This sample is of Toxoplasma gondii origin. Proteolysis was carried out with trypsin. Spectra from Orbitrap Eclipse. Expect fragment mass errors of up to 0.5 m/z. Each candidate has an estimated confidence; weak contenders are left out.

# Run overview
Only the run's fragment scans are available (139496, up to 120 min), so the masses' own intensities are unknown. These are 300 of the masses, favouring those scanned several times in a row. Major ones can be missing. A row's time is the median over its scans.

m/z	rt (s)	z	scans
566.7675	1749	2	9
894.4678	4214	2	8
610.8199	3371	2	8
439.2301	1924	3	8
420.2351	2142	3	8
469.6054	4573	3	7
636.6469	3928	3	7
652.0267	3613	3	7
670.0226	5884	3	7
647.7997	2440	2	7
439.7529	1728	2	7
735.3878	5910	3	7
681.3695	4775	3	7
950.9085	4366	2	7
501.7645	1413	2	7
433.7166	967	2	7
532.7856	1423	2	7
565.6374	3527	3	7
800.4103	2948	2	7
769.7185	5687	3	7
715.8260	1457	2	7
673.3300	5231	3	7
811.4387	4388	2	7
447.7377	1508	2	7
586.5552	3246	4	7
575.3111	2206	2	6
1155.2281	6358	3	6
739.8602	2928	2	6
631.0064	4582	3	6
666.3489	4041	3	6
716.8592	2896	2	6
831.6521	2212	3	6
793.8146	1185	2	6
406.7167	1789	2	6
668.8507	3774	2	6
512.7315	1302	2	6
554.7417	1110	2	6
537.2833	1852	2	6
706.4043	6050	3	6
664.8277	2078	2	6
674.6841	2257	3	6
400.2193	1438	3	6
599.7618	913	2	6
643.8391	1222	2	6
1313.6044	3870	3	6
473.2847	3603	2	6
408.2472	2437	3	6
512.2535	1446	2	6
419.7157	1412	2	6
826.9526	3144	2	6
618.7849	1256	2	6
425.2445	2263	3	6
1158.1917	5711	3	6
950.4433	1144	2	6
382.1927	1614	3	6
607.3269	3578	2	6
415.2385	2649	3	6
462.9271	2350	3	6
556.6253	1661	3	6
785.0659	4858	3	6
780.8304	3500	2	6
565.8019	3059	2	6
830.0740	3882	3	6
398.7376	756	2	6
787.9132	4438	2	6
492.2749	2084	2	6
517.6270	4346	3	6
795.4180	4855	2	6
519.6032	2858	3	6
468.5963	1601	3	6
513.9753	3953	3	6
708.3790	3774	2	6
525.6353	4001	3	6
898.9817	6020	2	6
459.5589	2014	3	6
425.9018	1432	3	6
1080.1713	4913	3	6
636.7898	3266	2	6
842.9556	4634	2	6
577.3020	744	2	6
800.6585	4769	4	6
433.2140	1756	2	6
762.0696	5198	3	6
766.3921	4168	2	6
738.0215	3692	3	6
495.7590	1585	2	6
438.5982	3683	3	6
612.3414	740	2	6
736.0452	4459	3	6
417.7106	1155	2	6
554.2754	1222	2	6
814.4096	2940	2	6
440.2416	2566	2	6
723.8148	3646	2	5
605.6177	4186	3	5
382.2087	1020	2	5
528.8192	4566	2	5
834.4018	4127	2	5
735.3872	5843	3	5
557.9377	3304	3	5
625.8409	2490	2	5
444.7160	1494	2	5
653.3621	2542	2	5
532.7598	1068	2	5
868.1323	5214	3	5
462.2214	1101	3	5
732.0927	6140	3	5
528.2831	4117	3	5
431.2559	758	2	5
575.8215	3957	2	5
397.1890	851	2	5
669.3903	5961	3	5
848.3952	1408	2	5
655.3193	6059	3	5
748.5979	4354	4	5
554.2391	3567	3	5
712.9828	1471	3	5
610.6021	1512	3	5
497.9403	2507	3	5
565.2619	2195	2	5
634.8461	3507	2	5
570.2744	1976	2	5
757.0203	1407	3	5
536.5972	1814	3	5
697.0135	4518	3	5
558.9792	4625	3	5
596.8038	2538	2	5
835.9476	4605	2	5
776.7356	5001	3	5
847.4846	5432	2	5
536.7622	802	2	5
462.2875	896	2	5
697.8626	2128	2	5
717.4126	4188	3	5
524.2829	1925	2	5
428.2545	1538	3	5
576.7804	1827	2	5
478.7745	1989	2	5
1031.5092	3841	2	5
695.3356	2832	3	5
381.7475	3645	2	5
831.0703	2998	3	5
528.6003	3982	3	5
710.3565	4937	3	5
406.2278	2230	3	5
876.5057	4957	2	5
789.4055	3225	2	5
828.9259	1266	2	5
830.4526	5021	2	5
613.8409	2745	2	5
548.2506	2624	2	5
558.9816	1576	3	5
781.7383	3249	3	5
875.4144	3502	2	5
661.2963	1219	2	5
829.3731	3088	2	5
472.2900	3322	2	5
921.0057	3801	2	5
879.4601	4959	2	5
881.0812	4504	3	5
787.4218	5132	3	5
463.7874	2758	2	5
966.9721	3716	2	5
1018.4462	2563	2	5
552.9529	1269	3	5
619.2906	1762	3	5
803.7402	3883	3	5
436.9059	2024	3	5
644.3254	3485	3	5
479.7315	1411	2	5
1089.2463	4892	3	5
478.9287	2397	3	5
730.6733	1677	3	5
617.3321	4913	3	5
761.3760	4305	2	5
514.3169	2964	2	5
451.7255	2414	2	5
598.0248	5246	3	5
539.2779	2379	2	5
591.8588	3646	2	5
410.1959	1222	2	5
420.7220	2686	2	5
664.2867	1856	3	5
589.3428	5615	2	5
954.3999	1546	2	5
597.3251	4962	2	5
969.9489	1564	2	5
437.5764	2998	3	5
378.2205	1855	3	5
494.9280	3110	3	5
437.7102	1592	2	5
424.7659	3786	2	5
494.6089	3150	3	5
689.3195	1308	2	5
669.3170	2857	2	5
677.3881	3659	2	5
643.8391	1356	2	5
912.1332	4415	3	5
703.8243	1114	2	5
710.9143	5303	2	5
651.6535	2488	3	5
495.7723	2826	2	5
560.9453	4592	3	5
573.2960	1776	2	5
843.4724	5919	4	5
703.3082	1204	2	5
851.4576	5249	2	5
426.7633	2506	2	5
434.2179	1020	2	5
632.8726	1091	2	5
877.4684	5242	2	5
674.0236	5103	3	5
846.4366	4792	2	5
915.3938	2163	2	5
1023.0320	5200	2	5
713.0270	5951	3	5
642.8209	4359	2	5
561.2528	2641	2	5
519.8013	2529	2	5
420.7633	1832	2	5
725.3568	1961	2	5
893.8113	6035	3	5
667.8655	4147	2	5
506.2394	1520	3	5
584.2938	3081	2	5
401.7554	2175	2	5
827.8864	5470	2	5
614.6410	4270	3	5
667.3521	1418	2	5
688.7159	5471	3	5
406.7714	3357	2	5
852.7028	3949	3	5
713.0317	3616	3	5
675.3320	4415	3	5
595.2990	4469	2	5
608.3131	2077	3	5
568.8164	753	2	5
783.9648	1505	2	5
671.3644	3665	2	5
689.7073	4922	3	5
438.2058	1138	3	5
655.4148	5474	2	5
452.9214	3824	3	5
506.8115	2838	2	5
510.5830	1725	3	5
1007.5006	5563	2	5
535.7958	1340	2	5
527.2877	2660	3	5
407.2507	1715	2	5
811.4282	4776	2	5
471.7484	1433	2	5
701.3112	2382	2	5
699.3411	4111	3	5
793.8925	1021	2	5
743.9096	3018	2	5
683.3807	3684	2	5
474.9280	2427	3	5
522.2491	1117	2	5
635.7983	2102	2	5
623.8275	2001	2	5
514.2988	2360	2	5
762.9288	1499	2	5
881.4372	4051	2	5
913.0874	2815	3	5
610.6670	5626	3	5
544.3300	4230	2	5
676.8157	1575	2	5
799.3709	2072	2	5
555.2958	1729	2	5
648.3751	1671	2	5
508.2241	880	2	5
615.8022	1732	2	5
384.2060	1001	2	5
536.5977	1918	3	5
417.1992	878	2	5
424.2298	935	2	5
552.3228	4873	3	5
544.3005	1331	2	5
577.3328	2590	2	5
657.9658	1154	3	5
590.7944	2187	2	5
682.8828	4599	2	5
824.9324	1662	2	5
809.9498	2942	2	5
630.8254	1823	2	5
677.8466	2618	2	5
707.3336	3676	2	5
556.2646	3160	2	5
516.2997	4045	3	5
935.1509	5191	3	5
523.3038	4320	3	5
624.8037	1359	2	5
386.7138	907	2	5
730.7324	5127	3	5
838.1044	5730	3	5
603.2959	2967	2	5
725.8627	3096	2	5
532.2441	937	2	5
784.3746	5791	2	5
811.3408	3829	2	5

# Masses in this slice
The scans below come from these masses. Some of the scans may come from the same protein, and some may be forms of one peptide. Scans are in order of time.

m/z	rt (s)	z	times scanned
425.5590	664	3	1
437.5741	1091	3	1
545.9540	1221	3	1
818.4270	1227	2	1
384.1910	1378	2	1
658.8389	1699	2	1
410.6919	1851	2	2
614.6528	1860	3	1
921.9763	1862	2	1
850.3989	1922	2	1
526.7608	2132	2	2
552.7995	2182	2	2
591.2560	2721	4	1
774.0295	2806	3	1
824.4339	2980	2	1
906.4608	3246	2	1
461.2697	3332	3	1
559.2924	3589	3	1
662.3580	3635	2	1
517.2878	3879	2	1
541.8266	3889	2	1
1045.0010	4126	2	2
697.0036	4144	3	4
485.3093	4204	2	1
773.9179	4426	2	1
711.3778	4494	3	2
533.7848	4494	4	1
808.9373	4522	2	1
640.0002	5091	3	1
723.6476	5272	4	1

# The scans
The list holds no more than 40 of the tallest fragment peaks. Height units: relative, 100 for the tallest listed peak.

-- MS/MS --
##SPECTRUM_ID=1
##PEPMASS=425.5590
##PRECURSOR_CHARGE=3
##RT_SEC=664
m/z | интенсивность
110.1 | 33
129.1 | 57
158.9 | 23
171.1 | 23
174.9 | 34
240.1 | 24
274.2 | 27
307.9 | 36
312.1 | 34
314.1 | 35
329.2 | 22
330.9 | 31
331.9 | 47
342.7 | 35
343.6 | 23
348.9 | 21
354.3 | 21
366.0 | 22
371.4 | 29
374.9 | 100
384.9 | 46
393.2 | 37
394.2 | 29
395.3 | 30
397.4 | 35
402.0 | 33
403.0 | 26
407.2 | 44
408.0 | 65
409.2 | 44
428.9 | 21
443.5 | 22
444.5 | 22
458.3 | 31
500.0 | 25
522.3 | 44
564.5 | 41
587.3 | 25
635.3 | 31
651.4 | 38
Possible peptides: no peptide assigned

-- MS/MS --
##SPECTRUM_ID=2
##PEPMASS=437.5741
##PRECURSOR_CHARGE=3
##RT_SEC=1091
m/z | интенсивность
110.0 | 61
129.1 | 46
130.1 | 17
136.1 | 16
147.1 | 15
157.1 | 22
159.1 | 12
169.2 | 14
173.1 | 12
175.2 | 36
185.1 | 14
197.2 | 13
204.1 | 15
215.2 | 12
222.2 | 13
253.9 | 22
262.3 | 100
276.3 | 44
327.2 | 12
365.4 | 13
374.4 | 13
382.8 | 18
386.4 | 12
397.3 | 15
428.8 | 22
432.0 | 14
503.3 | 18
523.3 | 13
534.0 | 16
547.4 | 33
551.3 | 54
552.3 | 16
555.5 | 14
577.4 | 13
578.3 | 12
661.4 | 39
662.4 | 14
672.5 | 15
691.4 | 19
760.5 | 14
Possible peptides: no peptide assigned

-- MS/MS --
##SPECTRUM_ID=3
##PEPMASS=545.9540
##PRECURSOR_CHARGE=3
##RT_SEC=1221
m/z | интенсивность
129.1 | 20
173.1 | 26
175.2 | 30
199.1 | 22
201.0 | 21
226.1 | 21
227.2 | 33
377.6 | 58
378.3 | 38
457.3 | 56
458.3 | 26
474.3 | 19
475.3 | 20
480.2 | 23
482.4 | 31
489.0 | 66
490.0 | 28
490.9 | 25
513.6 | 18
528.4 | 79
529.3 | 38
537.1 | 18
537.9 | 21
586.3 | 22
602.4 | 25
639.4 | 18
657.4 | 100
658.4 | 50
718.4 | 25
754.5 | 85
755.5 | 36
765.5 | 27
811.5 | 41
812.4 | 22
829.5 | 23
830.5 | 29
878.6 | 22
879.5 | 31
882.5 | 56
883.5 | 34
Possible peptides:
  KGETVAAPGAPEAGAGPR 99%
Protein: Uncharacterized protein (TGME49_313270, S8G2W7)
Marked peaks: 175.2 (y(1)) | 457.3 (y(5)) | 528.4 (y(6)) | 586.3 (b(6)) | 639.4 (b(7)-H2O or y(7)-H2O) | 657.4 (y(7) or b(7)) | 754.5 (y(8) or b(8)) | 811.5 (b(9)) | 812.4 (b(9) M+1) | 882.5 (y(10) or b(10))

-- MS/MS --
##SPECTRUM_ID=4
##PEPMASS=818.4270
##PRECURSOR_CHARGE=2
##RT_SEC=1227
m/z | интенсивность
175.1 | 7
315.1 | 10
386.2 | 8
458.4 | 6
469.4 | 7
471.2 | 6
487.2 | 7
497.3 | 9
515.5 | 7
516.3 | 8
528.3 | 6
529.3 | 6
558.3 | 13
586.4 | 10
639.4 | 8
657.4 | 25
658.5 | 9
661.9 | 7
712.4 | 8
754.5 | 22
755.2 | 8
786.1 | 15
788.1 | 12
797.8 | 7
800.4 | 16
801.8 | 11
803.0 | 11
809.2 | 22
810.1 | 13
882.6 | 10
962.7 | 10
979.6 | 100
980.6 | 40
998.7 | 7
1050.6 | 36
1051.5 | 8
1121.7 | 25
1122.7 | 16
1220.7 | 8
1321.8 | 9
Same neutral mass as scan 3, at another charge and at about the same time. Shared peaks include scan 3's b(6), y(1) and y(6).
Possible peptides:
  KGETVAAPGAPEAGAGPR 99%
Protein: Uncharacterized protein (TGME49_313270, S8G2W7)
Marked peaks: 175.1 (y(1)) | 315.1 (b(3)) | 487.2 (a(5)) | 497.3 (b(5)-H2O) | 515.5 (b(5)) | 528.3 (y(6)) | 558.3 (a(6)) | 586.4 (b(6)) | 639.4 (y(7)-H2O or b(7)-H2O) | 657.4 (y(7) or b(7)) | 754.5 (y(8) or b(8)) | 882.6 (b(10) or y(10)) | 979.6 (y(11)) | 980.6 (y(11) M+1) | 1050.6 (y(12)) | 1051.5 (y(12) M+1) | 1121.7 (y(13)) | 1122.7 (y(13) M+1) | 1220.7 (y(14)) | 1321.8 (y(15))

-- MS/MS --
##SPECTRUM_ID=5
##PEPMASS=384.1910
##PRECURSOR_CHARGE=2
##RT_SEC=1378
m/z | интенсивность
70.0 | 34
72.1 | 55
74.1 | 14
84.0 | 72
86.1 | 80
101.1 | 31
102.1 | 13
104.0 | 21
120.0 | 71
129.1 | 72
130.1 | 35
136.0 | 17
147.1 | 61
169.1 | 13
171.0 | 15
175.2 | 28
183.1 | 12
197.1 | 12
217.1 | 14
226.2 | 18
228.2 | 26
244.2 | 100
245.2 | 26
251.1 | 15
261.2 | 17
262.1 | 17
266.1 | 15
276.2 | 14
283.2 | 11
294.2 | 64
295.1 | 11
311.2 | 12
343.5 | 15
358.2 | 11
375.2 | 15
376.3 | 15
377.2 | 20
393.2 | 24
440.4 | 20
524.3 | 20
Possible peptides: unassigned

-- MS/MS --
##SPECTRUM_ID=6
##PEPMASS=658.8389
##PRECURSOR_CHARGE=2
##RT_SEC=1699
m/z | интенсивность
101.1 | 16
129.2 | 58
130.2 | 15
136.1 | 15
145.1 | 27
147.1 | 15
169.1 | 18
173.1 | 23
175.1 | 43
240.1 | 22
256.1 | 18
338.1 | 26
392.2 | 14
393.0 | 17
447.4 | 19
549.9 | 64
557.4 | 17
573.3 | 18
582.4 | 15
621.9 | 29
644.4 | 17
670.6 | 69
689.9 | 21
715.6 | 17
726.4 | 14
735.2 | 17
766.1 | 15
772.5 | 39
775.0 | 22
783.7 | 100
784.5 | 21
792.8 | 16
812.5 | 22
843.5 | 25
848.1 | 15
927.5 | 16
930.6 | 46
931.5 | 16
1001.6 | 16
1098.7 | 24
Possible peptides:
  AFPASAGAAQGGVGR 99%
Protein: Uncharacterized protein (TGME49_313270, S8G2W7)
Marked peaks: 175.1 (y(1)) | 549.9 (y(13)++) | 573.3 (y(6)) | 644.4 (y(7)) | 715.6 (y(8)) | 726.4 (b(9)-H2O) | 772.5 (y(9)) | 843.5 (y(10)) | 930.6 (y(11)) | 931.5 (y(11) M+1) | 1001.6 (y(12)) | 1098.7 (y(13))

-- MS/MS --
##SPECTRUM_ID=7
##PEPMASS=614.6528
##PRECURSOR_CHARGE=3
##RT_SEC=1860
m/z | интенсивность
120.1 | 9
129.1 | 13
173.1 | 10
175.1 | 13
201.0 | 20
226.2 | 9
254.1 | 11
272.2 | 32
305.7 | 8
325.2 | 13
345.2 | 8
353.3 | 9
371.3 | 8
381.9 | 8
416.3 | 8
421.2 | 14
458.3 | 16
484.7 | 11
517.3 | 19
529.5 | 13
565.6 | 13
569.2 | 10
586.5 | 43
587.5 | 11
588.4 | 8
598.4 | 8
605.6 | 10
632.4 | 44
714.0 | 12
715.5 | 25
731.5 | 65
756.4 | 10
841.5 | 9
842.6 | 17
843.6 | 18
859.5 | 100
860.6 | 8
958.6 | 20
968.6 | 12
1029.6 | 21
Possible peptides:
  KLGANNASGGEGAEGAGLLR 99%
Protein: Uncharacterized protein (TGME49_313270, S8G2W7)
Marked peaks: 175.1 (y(1)) | 458.3 (y(4)) | 529.5 (y(5)) | 586.5 (y(6)) | 598.4 (b(6)) | 715.5 (y(7)) | 756.4 (b(8)) | 843.6 (y(9)) | 1029.6 (y(11))

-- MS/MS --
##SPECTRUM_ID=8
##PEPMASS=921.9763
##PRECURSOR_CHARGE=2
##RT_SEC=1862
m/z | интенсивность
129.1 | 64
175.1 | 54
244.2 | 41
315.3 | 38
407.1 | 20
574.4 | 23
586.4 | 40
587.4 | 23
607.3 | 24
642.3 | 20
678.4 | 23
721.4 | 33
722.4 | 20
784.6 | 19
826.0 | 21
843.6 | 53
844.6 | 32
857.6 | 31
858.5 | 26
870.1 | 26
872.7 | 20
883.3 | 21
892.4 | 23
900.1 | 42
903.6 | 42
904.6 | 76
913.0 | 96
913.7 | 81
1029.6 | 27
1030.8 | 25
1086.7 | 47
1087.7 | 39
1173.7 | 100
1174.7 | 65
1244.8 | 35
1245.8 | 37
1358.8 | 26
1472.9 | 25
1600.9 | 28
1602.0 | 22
Possible peptides:
  KLGANNASGGEGAEGAGLLR with an M+1 precursor 99%
Protein: Uncharacterized protein (TGME49_313270, S8G2W7)
Marked peaks: 175.1 (y(1)) | 586.4 (y(6)) | 721.4 (b(17)++) | 843.6 (y(9)) | 844.6 (y(9) M+1) | 857.6 (y(19)++) | 1029.6 (y(11)) | 1086.7 (y(12)) | 1087.7 (y(12) M+1) | 1173.7 (y(13)) | 1174.7 (y(13) M+1) | 1244.8 (y(14)) | 1358.8 (y(15)) | 1472.9 (y(16)) | 1600.9 (y(18)) | 1602.0 (y(18) M+1)

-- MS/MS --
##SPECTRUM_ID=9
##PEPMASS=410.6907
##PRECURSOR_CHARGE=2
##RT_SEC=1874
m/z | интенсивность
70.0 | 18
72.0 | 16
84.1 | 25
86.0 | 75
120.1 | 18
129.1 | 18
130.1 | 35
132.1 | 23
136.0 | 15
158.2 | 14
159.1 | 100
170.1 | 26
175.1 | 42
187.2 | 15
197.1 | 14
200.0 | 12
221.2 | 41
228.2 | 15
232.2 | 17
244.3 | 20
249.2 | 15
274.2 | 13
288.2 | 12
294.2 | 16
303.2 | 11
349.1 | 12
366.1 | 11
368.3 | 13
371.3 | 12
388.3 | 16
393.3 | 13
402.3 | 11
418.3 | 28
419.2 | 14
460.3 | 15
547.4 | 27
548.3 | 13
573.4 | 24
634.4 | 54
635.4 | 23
Possible peptides: not identified

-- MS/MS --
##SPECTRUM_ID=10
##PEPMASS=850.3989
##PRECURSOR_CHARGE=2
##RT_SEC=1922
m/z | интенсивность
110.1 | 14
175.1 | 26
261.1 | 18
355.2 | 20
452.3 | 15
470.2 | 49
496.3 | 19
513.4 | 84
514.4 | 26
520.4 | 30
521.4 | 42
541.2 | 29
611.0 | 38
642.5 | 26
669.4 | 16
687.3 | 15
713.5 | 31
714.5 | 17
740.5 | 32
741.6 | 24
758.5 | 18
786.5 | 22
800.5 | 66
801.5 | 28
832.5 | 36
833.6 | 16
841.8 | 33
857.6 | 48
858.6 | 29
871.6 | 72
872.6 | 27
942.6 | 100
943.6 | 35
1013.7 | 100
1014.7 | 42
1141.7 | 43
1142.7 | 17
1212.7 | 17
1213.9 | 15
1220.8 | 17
Possible peptides:
  EGEGDAQAAASAEPLQR 99%
Protein: ACR, COG2135 domain-containing protein (TGME49_251490, A0A125YTL9)
Marked peaks: 175.1 (y(1)) | 355.2 (b(4)-H2O) | 470.2 (b(5)-H2O) | 496.3 (y(4)-NH3) | 513.4 (y(4)) | 514.4 (y(4) M+1) | 541.2 (b(6)-H2O) | 642.5 (y(5)) | 669.4 (b(7)-H2O) | 687.3 (b(7)) | 713.5 (y(6)) | 714.5 (y(6) M+1) | 758.5 (b(8)) | 800.5 (y(7)) | 801.5 (y(7) M+1) | 841.8 (prec-H2O++) | 871.6 (y(8)) | 872.6 (y(8) M+1) | 942.6 (y(9)) | 943.6 (y(9) M+1) | 1013.7 (y(10)) | 1014.7 (y(10) M+1) | 1141.7 (y(11)) | 1142.7 (y(11) M+1) | 1212.7 (y(12)) | 1213.9 (y(12) M+1)

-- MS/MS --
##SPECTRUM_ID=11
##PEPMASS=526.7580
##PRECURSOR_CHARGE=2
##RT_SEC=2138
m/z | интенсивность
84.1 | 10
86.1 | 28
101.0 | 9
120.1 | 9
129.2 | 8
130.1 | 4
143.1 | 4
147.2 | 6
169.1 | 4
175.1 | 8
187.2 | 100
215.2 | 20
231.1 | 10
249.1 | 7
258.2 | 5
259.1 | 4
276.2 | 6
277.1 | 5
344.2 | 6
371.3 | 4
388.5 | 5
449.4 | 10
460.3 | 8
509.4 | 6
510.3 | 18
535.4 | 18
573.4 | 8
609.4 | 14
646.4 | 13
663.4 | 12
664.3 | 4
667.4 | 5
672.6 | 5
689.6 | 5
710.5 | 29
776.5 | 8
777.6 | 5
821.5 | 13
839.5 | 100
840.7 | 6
Possible peptides: none found

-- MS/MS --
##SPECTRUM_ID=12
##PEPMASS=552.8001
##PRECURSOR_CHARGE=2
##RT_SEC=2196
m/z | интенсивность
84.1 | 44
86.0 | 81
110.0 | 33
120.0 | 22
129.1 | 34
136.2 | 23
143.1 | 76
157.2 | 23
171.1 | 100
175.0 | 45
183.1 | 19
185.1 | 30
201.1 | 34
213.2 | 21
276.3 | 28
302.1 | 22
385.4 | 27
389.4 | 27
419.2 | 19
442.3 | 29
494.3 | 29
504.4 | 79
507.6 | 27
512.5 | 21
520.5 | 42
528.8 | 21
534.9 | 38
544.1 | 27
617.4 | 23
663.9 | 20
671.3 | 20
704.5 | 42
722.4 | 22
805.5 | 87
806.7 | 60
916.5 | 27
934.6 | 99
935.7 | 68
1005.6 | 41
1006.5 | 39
Possible peptides:
  VAETSLDLTR 99%
Protein: ICE family protease (Caspase) p20 domain-containing protein (TGME49_206490, S8F2G8)
Marked peaks: 86.0 (L/I immonium) | 143.1 (a(2)) | 157.2 (y(1)-H2O) | 171.1 (b(2)) | 175.0 (y(1)) | 276.3 (y(2)) | 389.4 (y(3)) | 504.4 (y(4)) | 544.1 (prec-H2O++) | 617.4 (y(5)) | 704.5 (y(6)) | 805.5 (y(7)) | 934.6 (y(8)) | 935.7 (y(8) M+1) | 1005.6 (y(9))

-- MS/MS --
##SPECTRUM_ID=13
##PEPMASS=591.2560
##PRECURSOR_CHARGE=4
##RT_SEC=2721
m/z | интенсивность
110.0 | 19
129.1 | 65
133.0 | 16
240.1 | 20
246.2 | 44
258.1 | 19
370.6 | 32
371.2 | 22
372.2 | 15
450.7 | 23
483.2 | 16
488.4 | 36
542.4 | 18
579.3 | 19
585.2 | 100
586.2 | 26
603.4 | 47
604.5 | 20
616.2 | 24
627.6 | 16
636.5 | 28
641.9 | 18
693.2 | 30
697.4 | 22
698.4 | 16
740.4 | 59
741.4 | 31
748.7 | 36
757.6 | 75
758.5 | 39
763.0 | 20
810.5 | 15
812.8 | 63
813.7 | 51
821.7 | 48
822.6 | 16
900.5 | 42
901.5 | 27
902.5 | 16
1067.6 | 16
Possible peptides:
  RTSM[Oxidation]STC[Carbamidomethyl]HNQEQWGTEHTR 90%
Protein: Uncharacterized protein (TGME49_205050, S8GN69)
Marked peaks: 110.0 (H immonium) | 129.1 (a(1)) | 240.1 (b(2)-H2O) | 258.1 (b(2)) | 542.4 (y(4)) | 579.3 (b(5)) | 636.5 (y(10)++) | 693.2 (y(11)++)

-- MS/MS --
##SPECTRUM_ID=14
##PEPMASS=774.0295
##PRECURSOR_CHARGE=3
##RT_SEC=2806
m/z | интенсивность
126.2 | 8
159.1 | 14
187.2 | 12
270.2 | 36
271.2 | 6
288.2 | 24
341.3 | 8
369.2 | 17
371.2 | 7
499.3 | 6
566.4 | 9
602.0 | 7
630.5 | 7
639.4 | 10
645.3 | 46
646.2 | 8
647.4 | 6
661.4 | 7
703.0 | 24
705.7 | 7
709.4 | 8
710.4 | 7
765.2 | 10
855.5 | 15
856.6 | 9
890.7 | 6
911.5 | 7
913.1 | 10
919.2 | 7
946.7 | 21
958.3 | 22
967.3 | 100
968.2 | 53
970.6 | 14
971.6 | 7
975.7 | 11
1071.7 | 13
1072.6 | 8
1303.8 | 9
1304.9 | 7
Possible peptides: unidentified

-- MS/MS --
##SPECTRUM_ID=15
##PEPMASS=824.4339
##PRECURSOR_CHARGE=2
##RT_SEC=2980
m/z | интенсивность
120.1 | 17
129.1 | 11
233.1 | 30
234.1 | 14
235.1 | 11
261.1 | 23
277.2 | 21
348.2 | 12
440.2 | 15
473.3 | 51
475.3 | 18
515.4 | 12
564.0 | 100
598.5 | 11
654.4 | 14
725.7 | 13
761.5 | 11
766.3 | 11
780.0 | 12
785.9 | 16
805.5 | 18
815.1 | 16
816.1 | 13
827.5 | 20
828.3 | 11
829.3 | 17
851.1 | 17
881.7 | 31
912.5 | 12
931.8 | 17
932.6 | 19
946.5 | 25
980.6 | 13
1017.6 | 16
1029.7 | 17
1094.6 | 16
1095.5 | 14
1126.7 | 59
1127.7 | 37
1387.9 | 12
Possible peptides:
  FLSSSPPSSVSVPAGTK 90%
Protein: RAP domain-containing protein (TGRH88_078170, A0A7J6K3F5)
Marked peaks: 129.1 (y(1)-H2O) | 233.1 (a(2)) | 261.1 (b(2)) | 348.2 (b(3)) | 473.3 (y(5)) | 515.4 (y(11)++) | 564.0 (y(12)++) | 598.5 (y(13)-H2O++) | 827.5 (y(9)-H2O) | 932.6 (y(10)) | 1029.7 (y(11)) | 1126.7 (y(12)) | 1127.7 (y(12) M+1) | 1387.9 (y(15))

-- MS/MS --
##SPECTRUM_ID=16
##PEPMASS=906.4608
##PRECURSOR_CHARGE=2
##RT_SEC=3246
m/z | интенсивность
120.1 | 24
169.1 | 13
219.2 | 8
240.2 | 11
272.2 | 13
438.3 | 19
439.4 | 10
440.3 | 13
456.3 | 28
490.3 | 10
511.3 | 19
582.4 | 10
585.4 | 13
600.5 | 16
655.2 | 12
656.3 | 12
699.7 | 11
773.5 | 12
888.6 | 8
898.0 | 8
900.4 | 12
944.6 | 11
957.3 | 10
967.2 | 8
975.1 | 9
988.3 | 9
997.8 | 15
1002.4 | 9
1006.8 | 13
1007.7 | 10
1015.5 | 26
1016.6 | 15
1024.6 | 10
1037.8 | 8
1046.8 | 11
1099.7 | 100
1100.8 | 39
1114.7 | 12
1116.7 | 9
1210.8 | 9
Possible peptides:
  ASVAEAAIPGGDGEAAQLGK 90%
Protein: ACR, COG2135 domain-containing protein (TGME49_251490, A0A125YTL9)
Marked peaks: 240.2 (b(3)-H2O) | 440.3 (b(5)-H2O) | 511.3 (b(6)-H2O) | 582.4 (b(7)-H2O) | 600.5 (b(7)) | 773.5 (y(8)) | 888.6 (y(9)) | 1002.4 (y(11)) | 1099.7 (y(12)) | 1100.8 (y(12) M+1)

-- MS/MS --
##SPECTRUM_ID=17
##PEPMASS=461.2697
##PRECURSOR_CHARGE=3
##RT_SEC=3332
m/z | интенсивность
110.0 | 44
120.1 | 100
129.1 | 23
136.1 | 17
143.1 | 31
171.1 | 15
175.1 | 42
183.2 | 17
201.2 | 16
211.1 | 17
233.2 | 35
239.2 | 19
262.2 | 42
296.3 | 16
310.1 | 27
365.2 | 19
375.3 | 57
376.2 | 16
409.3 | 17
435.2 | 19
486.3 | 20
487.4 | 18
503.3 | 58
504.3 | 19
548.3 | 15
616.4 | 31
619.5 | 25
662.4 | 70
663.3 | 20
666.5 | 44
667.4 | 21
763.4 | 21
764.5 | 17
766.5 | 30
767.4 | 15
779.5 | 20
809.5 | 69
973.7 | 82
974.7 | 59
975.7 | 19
Possible peptides:
  VATHPLFLQLSR 99%
Protein: RAP domain-containing protein (TGRH88_078170, A0A7J6K3F5)
Marked peaks: 110.0 (H immonium) | 120.1 (F immonium) | 143.1 (a(2)) | 171.1 (b(2)) | 175.1 (y(1)) | 262.2 (y(2)) | 310.1 (b(6)++) | 375.3 (y(3)) | 376.2 (y(3) M+1) | 409.3 (b(4)) | 486.3 (y(4)-NH3) | 503.3 (y(4)) | 616.4 (y(5)) | 619.5 (b(6)) | 763.4 (y(6)) | 766.5 (b(7)) | 767.4 (b(7) M+1) | 973.7 (y(8)) | 974.7 (y(8) M+1)

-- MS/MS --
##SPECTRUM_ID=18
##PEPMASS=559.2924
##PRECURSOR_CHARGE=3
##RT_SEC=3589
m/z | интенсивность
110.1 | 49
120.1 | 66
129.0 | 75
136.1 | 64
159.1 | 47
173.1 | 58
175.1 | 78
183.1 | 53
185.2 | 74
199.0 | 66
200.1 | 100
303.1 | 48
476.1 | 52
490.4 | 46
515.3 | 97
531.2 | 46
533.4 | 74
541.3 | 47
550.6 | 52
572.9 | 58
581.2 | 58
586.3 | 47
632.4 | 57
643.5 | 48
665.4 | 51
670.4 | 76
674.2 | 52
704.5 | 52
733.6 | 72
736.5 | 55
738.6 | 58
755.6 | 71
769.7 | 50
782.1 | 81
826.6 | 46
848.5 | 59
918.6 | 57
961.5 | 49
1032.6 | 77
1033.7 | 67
Possible peptides:
  LSEWQALDTVTEKR 99%
Protein: RAP domain-containing protein (TGRH88_078170, A0A7J6K3F5)
Marked peaks: 159.1 (W immonium) | 173.1 (a(2)) | 175.1 (y(1)) | 303.1 (y(2)) | 533.4 (y(4)) | 581.2 (y(10)++) | 632.4 (y(5)) | 674.2 (y(11)++) | 738.6 (y(12)++) | 782.1 (y(13)++) | 848.5 (y(7)) | 961.5 (y(8)) | 1032.6 (y(9))

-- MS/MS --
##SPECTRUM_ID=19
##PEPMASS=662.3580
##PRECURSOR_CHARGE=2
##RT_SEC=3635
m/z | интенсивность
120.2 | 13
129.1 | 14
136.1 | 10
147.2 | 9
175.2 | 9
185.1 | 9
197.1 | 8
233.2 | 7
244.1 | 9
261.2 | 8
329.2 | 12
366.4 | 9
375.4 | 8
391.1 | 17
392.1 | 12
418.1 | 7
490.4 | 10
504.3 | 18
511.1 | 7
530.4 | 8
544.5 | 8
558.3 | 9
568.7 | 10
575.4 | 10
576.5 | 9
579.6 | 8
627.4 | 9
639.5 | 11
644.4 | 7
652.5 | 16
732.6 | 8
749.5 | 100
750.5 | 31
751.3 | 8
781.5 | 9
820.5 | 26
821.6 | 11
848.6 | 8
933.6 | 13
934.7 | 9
Possible peptides:
  NEM[Oxidation]LAPPLLPGR 99%
Protein: Uncharacterized protein (TGME49_313270, S8G2W7)
Marked peaks: 175.2 (y(1)) | 244.1 (b(2)) | 329.2 (y(3)) | 375.4 (y(7)++) | 391.1 (b(3)) | 504.3 (b(4)) | 558.3 (b(5)-NH3) | 575.4 (b(5)) | 644.4 (a(6)) | 652.5 (y(6)) | 732.6 (y(7)-NH3) | 749.5 (y(7)) | 750.5 (y(7) M+1) | 820.5 (y(8)) | 821.6 (y(8) M+1) | 933.6 (y(9)) | 934.7 (y(9) M+1)

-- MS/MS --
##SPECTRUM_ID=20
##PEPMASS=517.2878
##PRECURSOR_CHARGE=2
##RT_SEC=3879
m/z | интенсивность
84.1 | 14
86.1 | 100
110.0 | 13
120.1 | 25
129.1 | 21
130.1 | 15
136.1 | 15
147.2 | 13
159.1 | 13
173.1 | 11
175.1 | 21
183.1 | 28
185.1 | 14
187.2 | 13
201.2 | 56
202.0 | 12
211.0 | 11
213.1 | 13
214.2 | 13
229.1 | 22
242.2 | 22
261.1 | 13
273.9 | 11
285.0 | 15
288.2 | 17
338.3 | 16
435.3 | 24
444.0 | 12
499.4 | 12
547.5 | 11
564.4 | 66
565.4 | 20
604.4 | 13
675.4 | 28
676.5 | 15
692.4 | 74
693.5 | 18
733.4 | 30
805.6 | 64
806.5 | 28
Possible peptides:
  EVLQEFLR 99%
Protein: RAP domain-containing protein (TGRH88_078170, A0A7J6K3F5)
Marked peaks: 86.1 (L/I immonium) | 120.1 (F immonium) | 175.1 (y(1)) | 201.2 (a(2)) | 229.1 (b(2)) | 288.2 (y(2)) | 435.3 (y(3)) | 564.4 (y(4)) | 565.4 (y(4) M+1) | 675.4 (y(5)-NH3) | 676.5 (y(5)-NH3 M+1) | 692.4 (y(5)) | 693.5 (y(5) M+1) | 805.6 (y(6)) | 806.5 (y(6) M+1)

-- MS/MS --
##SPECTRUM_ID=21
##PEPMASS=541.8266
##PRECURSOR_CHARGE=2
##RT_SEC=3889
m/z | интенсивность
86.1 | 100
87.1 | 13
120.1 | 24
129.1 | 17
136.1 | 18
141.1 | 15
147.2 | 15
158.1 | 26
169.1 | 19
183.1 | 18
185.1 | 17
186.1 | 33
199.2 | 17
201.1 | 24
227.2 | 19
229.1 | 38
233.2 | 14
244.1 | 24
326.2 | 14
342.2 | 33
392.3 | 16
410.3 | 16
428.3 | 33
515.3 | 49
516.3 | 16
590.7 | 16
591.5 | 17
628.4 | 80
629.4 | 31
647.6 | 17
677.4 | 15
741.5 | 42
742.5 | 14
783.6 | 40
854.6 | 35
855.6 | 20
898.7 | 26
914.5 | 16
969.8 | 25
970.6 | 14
Possible peptides:
  LDLLLSPSPK 99%
Protein: RAP domain-containing protein (TGRH88_078170, A0A7J6K3F5)
Marked peaks: 129.1 (y(1)-H2O) | 147.2 (y(1)) | 201.1 (a(2)) | 227.2 (y(2)-NH3) | 229.1 (b(2)) | 244.1 (y(2)) | 342.2 (b(3)) | 410.3 (y(4)-H2O) | 428.3 (y(4)) | 515.3 (y(5)) | 516.3 (y(5) M+1) | 628.4 (y(6)) | 629.4 (y(6) M+1) | 741.5 (y(7)) | 742.5 (y(7) M+1) | 854.6 (y(8)) | 855.6 (y(8) M+1)

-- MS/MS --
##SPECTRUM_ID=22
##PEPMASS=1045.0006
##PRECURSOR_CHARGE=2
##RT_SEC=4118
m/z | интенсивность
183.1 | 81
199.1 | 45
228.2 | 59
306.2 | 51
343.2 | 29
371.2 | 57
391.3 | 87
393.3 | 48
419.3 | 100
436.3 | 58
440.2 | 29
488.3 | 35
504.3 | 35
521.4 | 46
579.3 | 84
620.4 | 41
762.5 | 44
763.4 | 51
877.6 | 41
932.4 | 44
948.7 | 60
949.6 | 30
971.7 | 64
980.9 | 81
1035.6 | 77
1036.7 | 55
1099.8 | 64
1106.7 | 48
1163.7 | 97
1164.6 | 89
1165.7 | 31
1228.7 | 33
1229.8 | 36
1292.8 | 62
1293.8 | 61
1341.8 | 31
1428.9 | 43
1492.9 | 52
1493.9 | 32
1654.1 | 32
Possible peptides:
  EPPLC[Carbamidomethyl]SLEGASADAAVQM[Oxidation]VK 99%
Protein: Transmembrane protein (TGME49_226710, S8F0Z6)
Marked peaks: 199.1 (a(2)) | 306.2 (b(3)-H2O) | 393.3 (y(3)) | 419.3 (b(4)-H2O) | 521.4 (y(4)) | 579.3 (b(5)-H2O) | 620.4 (y(5)) | 762.5 (y(7)) | 877.6 (y(8)) | 932.4 (y(18)++) | 948.7 (y(9)) | 949.6 (y(9) M+1) | 980.9 (y(19)++) | 1035.6 (y(10)) | 1106.7 (y(11)) | 1163.7 (y(12)) | 1164.6 (y(12) M+1) | 1292.8 (y(13)) | 1293.8 (y(13) M+1) | 1492.9 (y(15)) | 1493.9 (y(15) M+1)

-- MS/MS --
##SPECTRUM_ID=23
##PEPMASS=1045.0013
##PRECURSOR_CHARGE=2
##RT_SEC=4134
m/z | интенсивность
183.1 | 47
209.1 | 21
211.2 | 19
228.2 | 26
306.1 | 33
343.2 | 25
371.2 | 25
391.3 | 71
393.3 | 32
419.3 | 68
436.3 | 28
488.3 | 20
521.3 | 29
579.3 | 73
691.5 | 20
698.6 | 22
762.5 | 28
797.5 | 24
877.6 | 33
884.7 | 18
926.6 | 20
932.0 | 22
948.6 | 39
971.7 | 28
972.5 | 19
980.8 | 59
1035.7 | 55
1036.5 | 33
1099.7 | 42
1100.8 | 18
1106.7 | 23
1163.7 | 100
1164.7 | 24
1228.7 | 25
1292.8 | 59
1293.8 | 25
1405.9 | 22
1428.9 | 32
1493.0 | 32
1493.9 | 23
The same precursor as scan 22 and at about the same time. The peaks in common include that scan's y(9), y(10), y(11), y(12), y(13), y(15), y(18)++ and y(19)++.
Possible peptides:
  EPPLC[Carbamidomethyl]SLEGASADAAVQM[Oxidation]VK 99%
Protein: Transmembrane protein (TGME49_226710, S8F0Z6)
Marked peaks: 209.1 (b(2)-H2O) | 393.3 (y(3)) | 419.3 (b(4)-H2O) | 521.3 (y(4)) | 579.3 (b(5)-H2O) | 691.5 (y(6)) | 762.5 (y(7)) | 797.5 (b(7)) | 877.6 (y(8)) | 926.6 (b(8)) | 932.0 (y(18)++) | 948.6 (y(9)) | 971.7 (y(19)-H2O++) | 980.8 (y(19)++) | 1035.7 (y(10)) | 1106.7 (y(11)) | 1163.7 (y(12)) | 1164.7 (y(12) M+1) | 1292.8 (y(13)) | 1293.8 (y(13) M+1) | 1405.9 (y(14)) | 1493.0 (y(15)) | 1493.9 (y(15) M+1)

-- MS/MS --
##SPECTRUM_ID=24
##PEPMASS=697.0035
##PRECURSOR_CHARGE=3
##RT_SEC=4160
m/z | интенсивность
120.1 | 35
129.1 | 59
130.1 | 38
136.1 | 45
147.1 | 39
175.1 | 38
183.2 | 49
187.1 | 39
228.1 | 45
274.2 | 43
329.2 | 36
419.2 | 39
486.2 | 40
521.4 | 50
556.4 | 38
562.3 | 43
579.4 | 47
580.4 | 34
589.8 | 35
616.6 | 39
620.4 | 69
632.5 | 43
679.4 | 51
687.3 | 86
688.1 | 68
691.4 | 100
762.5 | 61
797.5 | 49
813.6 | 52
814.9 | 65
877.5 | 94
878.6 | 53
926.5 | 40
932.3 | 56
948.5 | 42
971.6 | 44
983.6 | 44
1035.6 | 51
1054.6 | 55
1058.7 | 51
Same neutral mass as scan 23, at another charge and at about the same time. Shared peaks include that scan's b(8), y(4), y(6), y(7), y(8), y(9), y(10) and y(18)++.
Possible peptides:
  EPPLC[Carbamidomethyl]SLEGASADAAVQM[Oxidation]VK 99%
Protein: Transmembrane protein (TGME49_226710, S8F0Z6)
Marked peaks: 147.1 (y(1)) | 521.4 (y(4)) | 620.4 (y(5)) | 691.4 (y(6)) | 762.5 (y(7)) | 797.5 (b(7)) | 877.5 (y(8)) | 878.6 (y(8) M+1) | 926.5 (b(8)) | 932.3 (y(18)++) | 948.5 (y(9)) | 983.6 (b(9)) | 1035.6 (y(10)) | 1054.6 (b(10))

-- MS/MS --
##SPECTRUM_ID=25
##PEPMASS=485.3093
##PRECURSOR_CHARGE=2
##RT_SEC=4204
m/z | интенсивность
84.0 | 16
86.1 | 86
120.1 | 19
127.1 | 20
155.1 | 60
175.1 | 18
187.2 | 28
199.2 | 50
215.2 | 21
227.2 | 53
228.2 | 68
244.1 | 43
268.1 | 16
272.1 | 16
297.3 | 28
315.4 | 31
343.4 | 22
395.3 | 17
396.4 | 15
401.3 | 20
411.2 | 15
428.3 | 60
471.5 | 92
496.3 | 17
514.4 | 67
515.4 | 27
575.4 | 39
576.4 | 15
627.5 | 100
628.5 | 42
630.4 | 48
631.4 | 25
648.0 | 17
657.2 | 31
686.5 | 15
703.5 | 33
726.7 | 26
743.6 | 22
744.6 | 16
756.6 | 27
Possible peptides:
  GDAVILILR 85%
Protein: Small nuclear ribonucleoprotein Sm D2 (TGME49_270830, S8F4P0)
Marked peaks: 86.1 (L/I immonium) | 155.1 (b(2)-H2O) | 175.1 (y(1)) | 244.1 (b(3)) | 343.4 (b(4)) | 401.3 (y(3)) | 514.4 (y(4)) | 515.4 (y(4) M+1) | 627.5 (y(5)) | 628.5 (y(5) M+1) | 726.7 (y(6))

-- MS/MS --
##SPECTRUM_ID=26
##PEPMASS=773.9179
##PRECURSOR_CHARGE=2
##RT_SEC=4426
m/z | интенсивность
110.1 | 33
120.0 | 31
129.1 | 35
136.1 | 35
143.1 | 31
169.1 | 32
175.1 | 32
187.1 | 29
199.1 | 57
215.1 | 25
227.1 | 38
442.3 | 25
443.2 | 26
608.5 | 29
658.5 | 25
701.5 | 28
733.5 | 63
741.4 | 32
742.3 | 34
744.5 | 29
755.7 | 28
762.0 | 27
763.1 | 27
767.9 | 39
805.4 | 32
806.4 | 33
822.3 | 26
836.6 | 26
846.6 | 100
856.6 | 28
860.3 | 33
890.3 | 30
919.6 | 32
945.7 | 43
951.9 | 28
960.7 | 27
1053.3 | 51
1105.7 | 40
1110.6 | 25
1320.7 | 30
Possible peptides:
  LLSQC[Carbamidomethyl]VLSLASAER 90%
Protein: RAP domain-containing protein (TGRH88_078170, A0A7J6K3F5)
Marked peaks: 175.1 (y(1)) | 199.1 (a(2)) | 227.1 (b(2)) | 442.3 (b(4)) | 608.5 (y(11)-H2O++) | 701.5 (b(6)) | 733.5 (y(7)) | 846.6 (y(8)) | 945.7 (y(9)) | 1105.7 (y(10)) | 1320.7 (y(12))

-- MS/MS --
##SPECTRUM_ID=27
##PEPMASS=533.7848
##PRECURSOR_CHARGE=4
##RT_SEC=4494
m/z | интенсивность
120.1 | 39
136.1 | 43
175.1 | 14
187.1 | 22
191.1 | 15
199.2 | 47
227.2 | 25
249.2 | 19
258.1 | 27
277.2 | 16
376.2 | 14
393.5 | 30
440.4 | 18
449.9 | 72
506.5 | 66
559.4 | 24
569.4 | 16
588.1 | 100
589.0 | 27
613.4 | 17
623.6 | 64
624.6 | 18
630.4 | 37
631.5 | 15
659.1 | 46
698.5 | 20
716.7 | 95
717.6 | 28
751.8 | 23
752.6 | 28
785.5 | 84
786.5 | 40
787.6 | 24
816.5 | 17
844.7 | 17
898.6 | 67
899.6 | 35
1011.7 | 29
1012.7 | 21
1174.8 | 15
Possible peptides:
  LLFANAADAAYLLSEEHKR 99%
Protein: Transmembrane protein (TGME49_226710, S8F0Z6)
Marked peaks: 120.1 (F immonium) | 136.1 (Y immonium) | 175.1 (y(1)) | 199.2 (a(2)) | 227.2 (b(2)) | 393.5 (y(6)++) | 440.4 (y(3)) | 449.9 (y(7)++) | 506.5 (y(8)++) | 559.4 (b(5)) | 569.4 (y(4)) | 588.1 (y(9)++) | 613.4 (b(6)-NH3) | 623.6 (y(10)++) | 630.4 (b(6)) | 631.5 (b(6) M+1) | 659.1 (y(11)++) | 698.5 (y(5)) | 716.7 (y(12)++) | 751.8 (y(13)++) | 785.5 (y(6)) | 786.5 (y(6) M+1) | 816.5 (b(8)) | 844.7 (y(15)++) | 898.6 (y(7)) | 899.6 (y(7) M+1) | 1011.7 (y(8)) | 1012.7 (y(8) M+1) | 1174.8 (y(9))

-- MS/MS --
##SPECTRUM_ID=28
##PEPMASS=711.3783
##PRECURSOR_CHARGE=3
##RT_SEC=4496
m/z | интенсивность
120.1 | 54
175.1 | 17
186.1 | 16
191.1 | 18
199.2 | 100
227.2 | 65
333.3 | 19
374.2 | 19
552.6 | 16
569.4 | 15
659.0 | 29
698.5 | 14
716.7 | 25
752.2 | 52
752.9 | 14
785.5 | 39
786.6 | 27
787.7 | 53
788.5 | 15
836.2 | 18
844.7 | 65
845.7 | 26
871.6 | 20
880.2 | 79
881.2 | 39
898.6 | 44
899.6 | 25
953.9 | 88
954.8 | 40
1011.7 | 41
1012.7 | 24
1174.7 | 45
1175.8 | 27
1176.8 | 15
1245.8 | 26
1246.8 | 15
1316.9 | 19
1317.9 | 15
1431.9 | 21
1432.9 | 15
Same neutral mass as scan 27, at another charge and at about the same time. Shared peaks include that scan's y(6), y(7), y(8), y(9), y(11)++, y(12)++, y(13)++ and y(15)++.
Possible peptides:
  LLFANAADAAYLLSEEHKR 99%
Protein: Transmembrane protein (TGME49_226710, S8F0Z6)
Marked peaks: 120.1 (F immonium) | 175.1 (y(1)) | 199.2 (a(2)) | 227.2 (b(2)) | 374.2 (b(3)) | 552.6 (b(11)-H2O++) | 569.4 (y(4)) | 659.0 (y(11)++) | 698.5 (y(5)) | 716.7 (y(12)++) | 752.2 (y(13)++) | 785.5 (y(6)) | 787.7 (y(14)++) | 844.7 (y(15)++) | 880.2 (y(16)++) | 898.6 (y(7)) | 899.6 (y(7) M+1) | 953.9 (y(17)++) | 1011.7 (y(8)) | 1012.7 (y(8) M+1) | 1174.7 (y(9)) | 1175.8 (y(9) M+1) | 1245.8 (y(10)) | 1246.8 (y(10) M+1) | 1316.9 (y(11)) | 1317.9 (y(11) M+1) | 1431.9 (y(12)) | 1432.9 (y(12) M+1)

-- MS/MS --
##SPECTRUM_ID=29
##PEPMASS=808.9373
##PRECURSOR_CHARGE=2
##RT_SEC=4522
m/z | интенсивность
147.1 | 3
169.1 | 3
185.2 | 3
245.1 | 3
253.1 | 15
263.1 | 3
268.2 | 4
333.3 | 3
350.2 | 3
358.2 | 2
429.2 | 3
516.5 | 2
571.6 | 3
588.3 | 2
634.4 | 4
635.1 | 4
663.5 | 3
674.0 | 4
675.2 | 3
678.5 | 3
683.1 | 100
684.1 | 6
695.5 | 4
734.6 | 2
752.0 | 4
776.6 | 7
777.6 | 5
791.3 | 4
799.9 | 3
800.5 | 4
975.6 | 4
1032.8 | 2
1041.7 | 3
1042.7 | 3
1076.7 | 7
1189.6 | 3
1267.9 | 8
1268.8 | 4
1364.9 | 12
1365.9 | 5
Possible peptides:
  DHPPEGPLSVLAASVK 90%
Protein: Small nuclear ribonucleoprotein Sm D2 (TGME49_270830, S8F4P0)
Marked peaks: 147.1 (y(1)) | 253.1 (b(2)) | 333.3 (y(3)) | 350.2 (b(3)) | 429.2 (b(4)-H2O) | 588.3 (y(6)) | 683.1 (y(14)++) | 1041.7 (y(11)) | 1267.9 (y(13)) | 1268.8 (y(13) M+1) | 1364.9 (y(14)) | 1365.9 (y(14) M+1)

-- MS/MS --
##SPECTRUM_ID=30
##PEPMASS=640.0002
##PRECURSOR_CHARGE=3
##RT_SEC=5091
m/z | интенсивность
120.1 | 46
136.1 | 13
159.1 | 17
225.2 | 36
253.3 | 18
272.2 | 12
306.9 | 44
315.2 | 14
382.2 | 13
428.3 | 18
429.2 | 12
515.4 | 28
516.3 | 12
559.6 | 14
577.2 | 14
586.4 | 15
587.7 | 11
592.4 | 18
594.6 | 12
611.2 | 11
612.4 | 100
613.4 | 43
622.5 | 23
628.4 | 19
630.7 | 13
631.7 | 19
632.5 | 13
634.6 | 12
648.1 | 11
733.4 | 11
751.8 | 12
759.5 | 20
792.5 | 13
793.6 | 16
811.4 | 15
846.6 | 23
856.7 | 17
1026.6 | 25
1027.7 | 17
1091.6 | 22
Possible peptides:
  NATLWQLSSASFPSGVPR 90%
Protein: Uncharacterized protein (TGME49_313270, S8G2W7)
Marked peaks: 120.1 (F immonium) | 159.1 (W immonium) | 272.2 (y(2)) | 306.9 (y(6)++) | 382.2 (b(4)-H2O) | 428.3 (y(4)) | 515.4 (y(5)) | 516.3 (y(5) M+1) | 586.4 (b(5)) | 612.4 (y(6)) | 613.4 (y(6) M+1) | 759.5 (y(7)) | 846.6 (y(8)) | 1091.6 (y(11))

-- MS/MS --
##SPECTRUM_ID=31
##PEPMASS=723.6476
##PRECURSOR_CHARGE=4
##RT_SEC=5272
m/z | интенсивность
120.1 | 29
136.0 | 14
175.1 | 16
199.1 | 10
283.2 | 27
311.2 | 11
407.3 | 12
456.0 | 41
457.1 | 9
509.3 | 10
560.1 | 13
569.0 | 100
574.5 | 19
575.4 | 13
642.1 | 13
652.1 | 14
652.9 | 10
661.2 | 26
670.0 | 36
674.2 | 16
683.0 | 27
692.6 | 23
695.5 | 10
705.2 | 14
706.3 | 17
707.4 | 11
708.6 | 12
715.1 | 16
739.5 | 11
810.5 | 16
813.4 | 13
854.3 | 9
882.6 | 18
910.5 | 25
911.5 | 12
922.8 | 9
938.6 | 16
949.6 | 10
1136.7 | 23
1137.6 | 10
Possible peptides:
  GGPGGPQRPPLIANAPLLGFAPPAGGIDAGR 90%
Protein: Uncharacterized protein (TGME49_313270, S8G2W7)
Marked peaks: 120.1 (F immonium) | 175.1 (y(1)) | 407.3 (y(9)++) | 456.0 (y(10)++) | 692.6 (b(15)++) | 706.3 (y(15)++) | 813.4 (y(9)) | 854.3 (b(18)++) | 882.6 (b(19)++) | 910.5 (y(10)) | 911.5 (y(10) M+1)

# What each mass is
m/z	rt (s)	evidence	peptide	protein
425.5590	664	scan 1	no label	-
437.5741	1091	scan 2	no label	-
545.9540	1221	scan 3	KGETVAAPGAPEAGAGPR	Uncharacterized protein (S8G2W7)
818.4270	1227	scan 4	KGETVAAPGAPEAGAGPR	Uncharacterized protein (S8G2W7)
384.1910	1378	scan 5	no label	-
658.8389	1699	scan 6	AFPASAGAAQGGVGR	Uncharacterized protein (S8G2W7)
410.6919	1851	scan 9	no label	-
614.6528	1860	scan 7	KLGANNASGGEGAEGAGLLR	Uncharacterized protein (S8G2W7)
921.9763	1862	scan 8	KLGANNASGGEGAEGAGLLR with an M+1 precursor	Uncharacterized protein (S8G2W7)
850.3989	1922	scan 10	EGEGDAQAAASAEPLQR	ACR, COG2135 domain-containing protein (A0A125YTL9)
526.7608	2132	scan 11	no label	-
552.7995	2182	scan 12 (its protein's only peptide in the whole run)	VAETSLDLTR	ICE family protease (Caspase) p20 domain-containing protein (S8F2G8) (rests on one peptide)
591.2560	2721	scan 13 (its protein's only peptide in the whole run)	RTSM[Oxidation]STC[Carbamidomethyl]HNQEQWGTEHTR	Uncharacterized protein (S8GN69) (rests on one peptide)
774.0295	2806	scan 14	no label	-
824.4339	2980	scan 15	FLSSSPPSSVSVPAGTK	RAP domain-containing protein (A0A7J6K3F5)
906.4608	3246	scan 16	ASVAEAAIPGGDGEAAQLGK	ACR, COG2135 domain-containing protein (A0A125YTL9)
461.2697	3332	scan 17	VATHPLFLQLSR	RAP domain-containing protein (A0A7J6K3F5)
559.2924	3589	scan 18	LSEWQALDTVTEKR	RAP domain-containing protein (A0A7J6K3F5)
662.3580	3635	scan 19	NEM[Oxidation]LAPPLLPGR	Uncharacterized protein (S8G2W7)
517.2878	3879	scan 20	EVLQEFLR	RAP domain-containing protein (A0A7J6K3F5)
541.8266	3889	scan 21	LDLLLSPSPK	RAP domain-containing protein (A0A7J6K3F5)
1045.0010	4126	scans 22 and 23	EPPLC[Carbamidomethyl]SLEGASADAAVQM[Oxidation]VK	Transmembrane protein (S8F0Z6)
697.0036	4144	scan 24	EPPLC[Carbamidomethyl]SLEGASADAAVQM[Oxidation]VK	Transmembrane protein (S8F0Z6)
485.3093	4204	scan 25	GDAVILILR	Small nuclear ribonucleoprotein Sm D2 (S8F4P0)
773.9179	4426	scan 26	LLSQC[Carbamidomethyl]VLSLASAER	RAP domain-containing protein (A0A7J6K3F5)
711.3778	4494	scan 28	LLFANAADAAYLLSEEHKR	Transmembrane protein (S8F0Z6)
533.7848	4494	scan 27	LLFANAADAAYLLSEEHKR	Transmembrane protein (S8F0Z6)
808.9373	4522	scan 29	DHPPEGPLSVLAASVK	Small nuclear ribonucleoprotein Sm D2 (S8F4P0)
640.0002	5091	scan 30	NATLWQLSSASFPSGVPR	Uncharacterized protein (S8G2W7)
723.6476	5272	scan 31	GGPGGPQRPPLIANAPLLGFAPPAGGIDAGR	Uncharacterized protein (S8G2W7)

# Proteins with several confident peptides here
- Scans 3, 4, 6, 7, 8, 19, 30 and 31: 6 peptides of Uncharacterized protein (TGME49_313270, S8G2W7). These scans cover residues 1292-1322, 1328-1342, 1383-1420, 1873-1890 and 2599-2610 of its 2799 residues.
- Scans 10 and 16: 2 peptides of ACR, COG2135 domain-containing protein (TGME49_251490, A0A125YTL9). These scans cover residues 36-52 and 232-251 of its 454 residues.
- Scans 15, 17, 18, 20, 21 and 26: 6 peptides of RAP domain-containing protein (TGRH88_078170, A0A7J6K3F5). These scans cover residues 365-372, 377-393, 444-455, 575-588, 609-618 and 802-815 of its 824 residues.
- Scans 22, 23, 24, 27 and 28: 2 peptides of Transmembrane protein (TGME49_226710, S8F0Z6). These scans cover residues 254-272 and 276-295 of its 297 residues.
- Scans 25 and 29: 2 peptides of Small nuclear ribonucleoprotein Sm D2 (TGME49_270830, S8F4P0). These scans cover residues 64-79 and 144-152 of its 155 residues.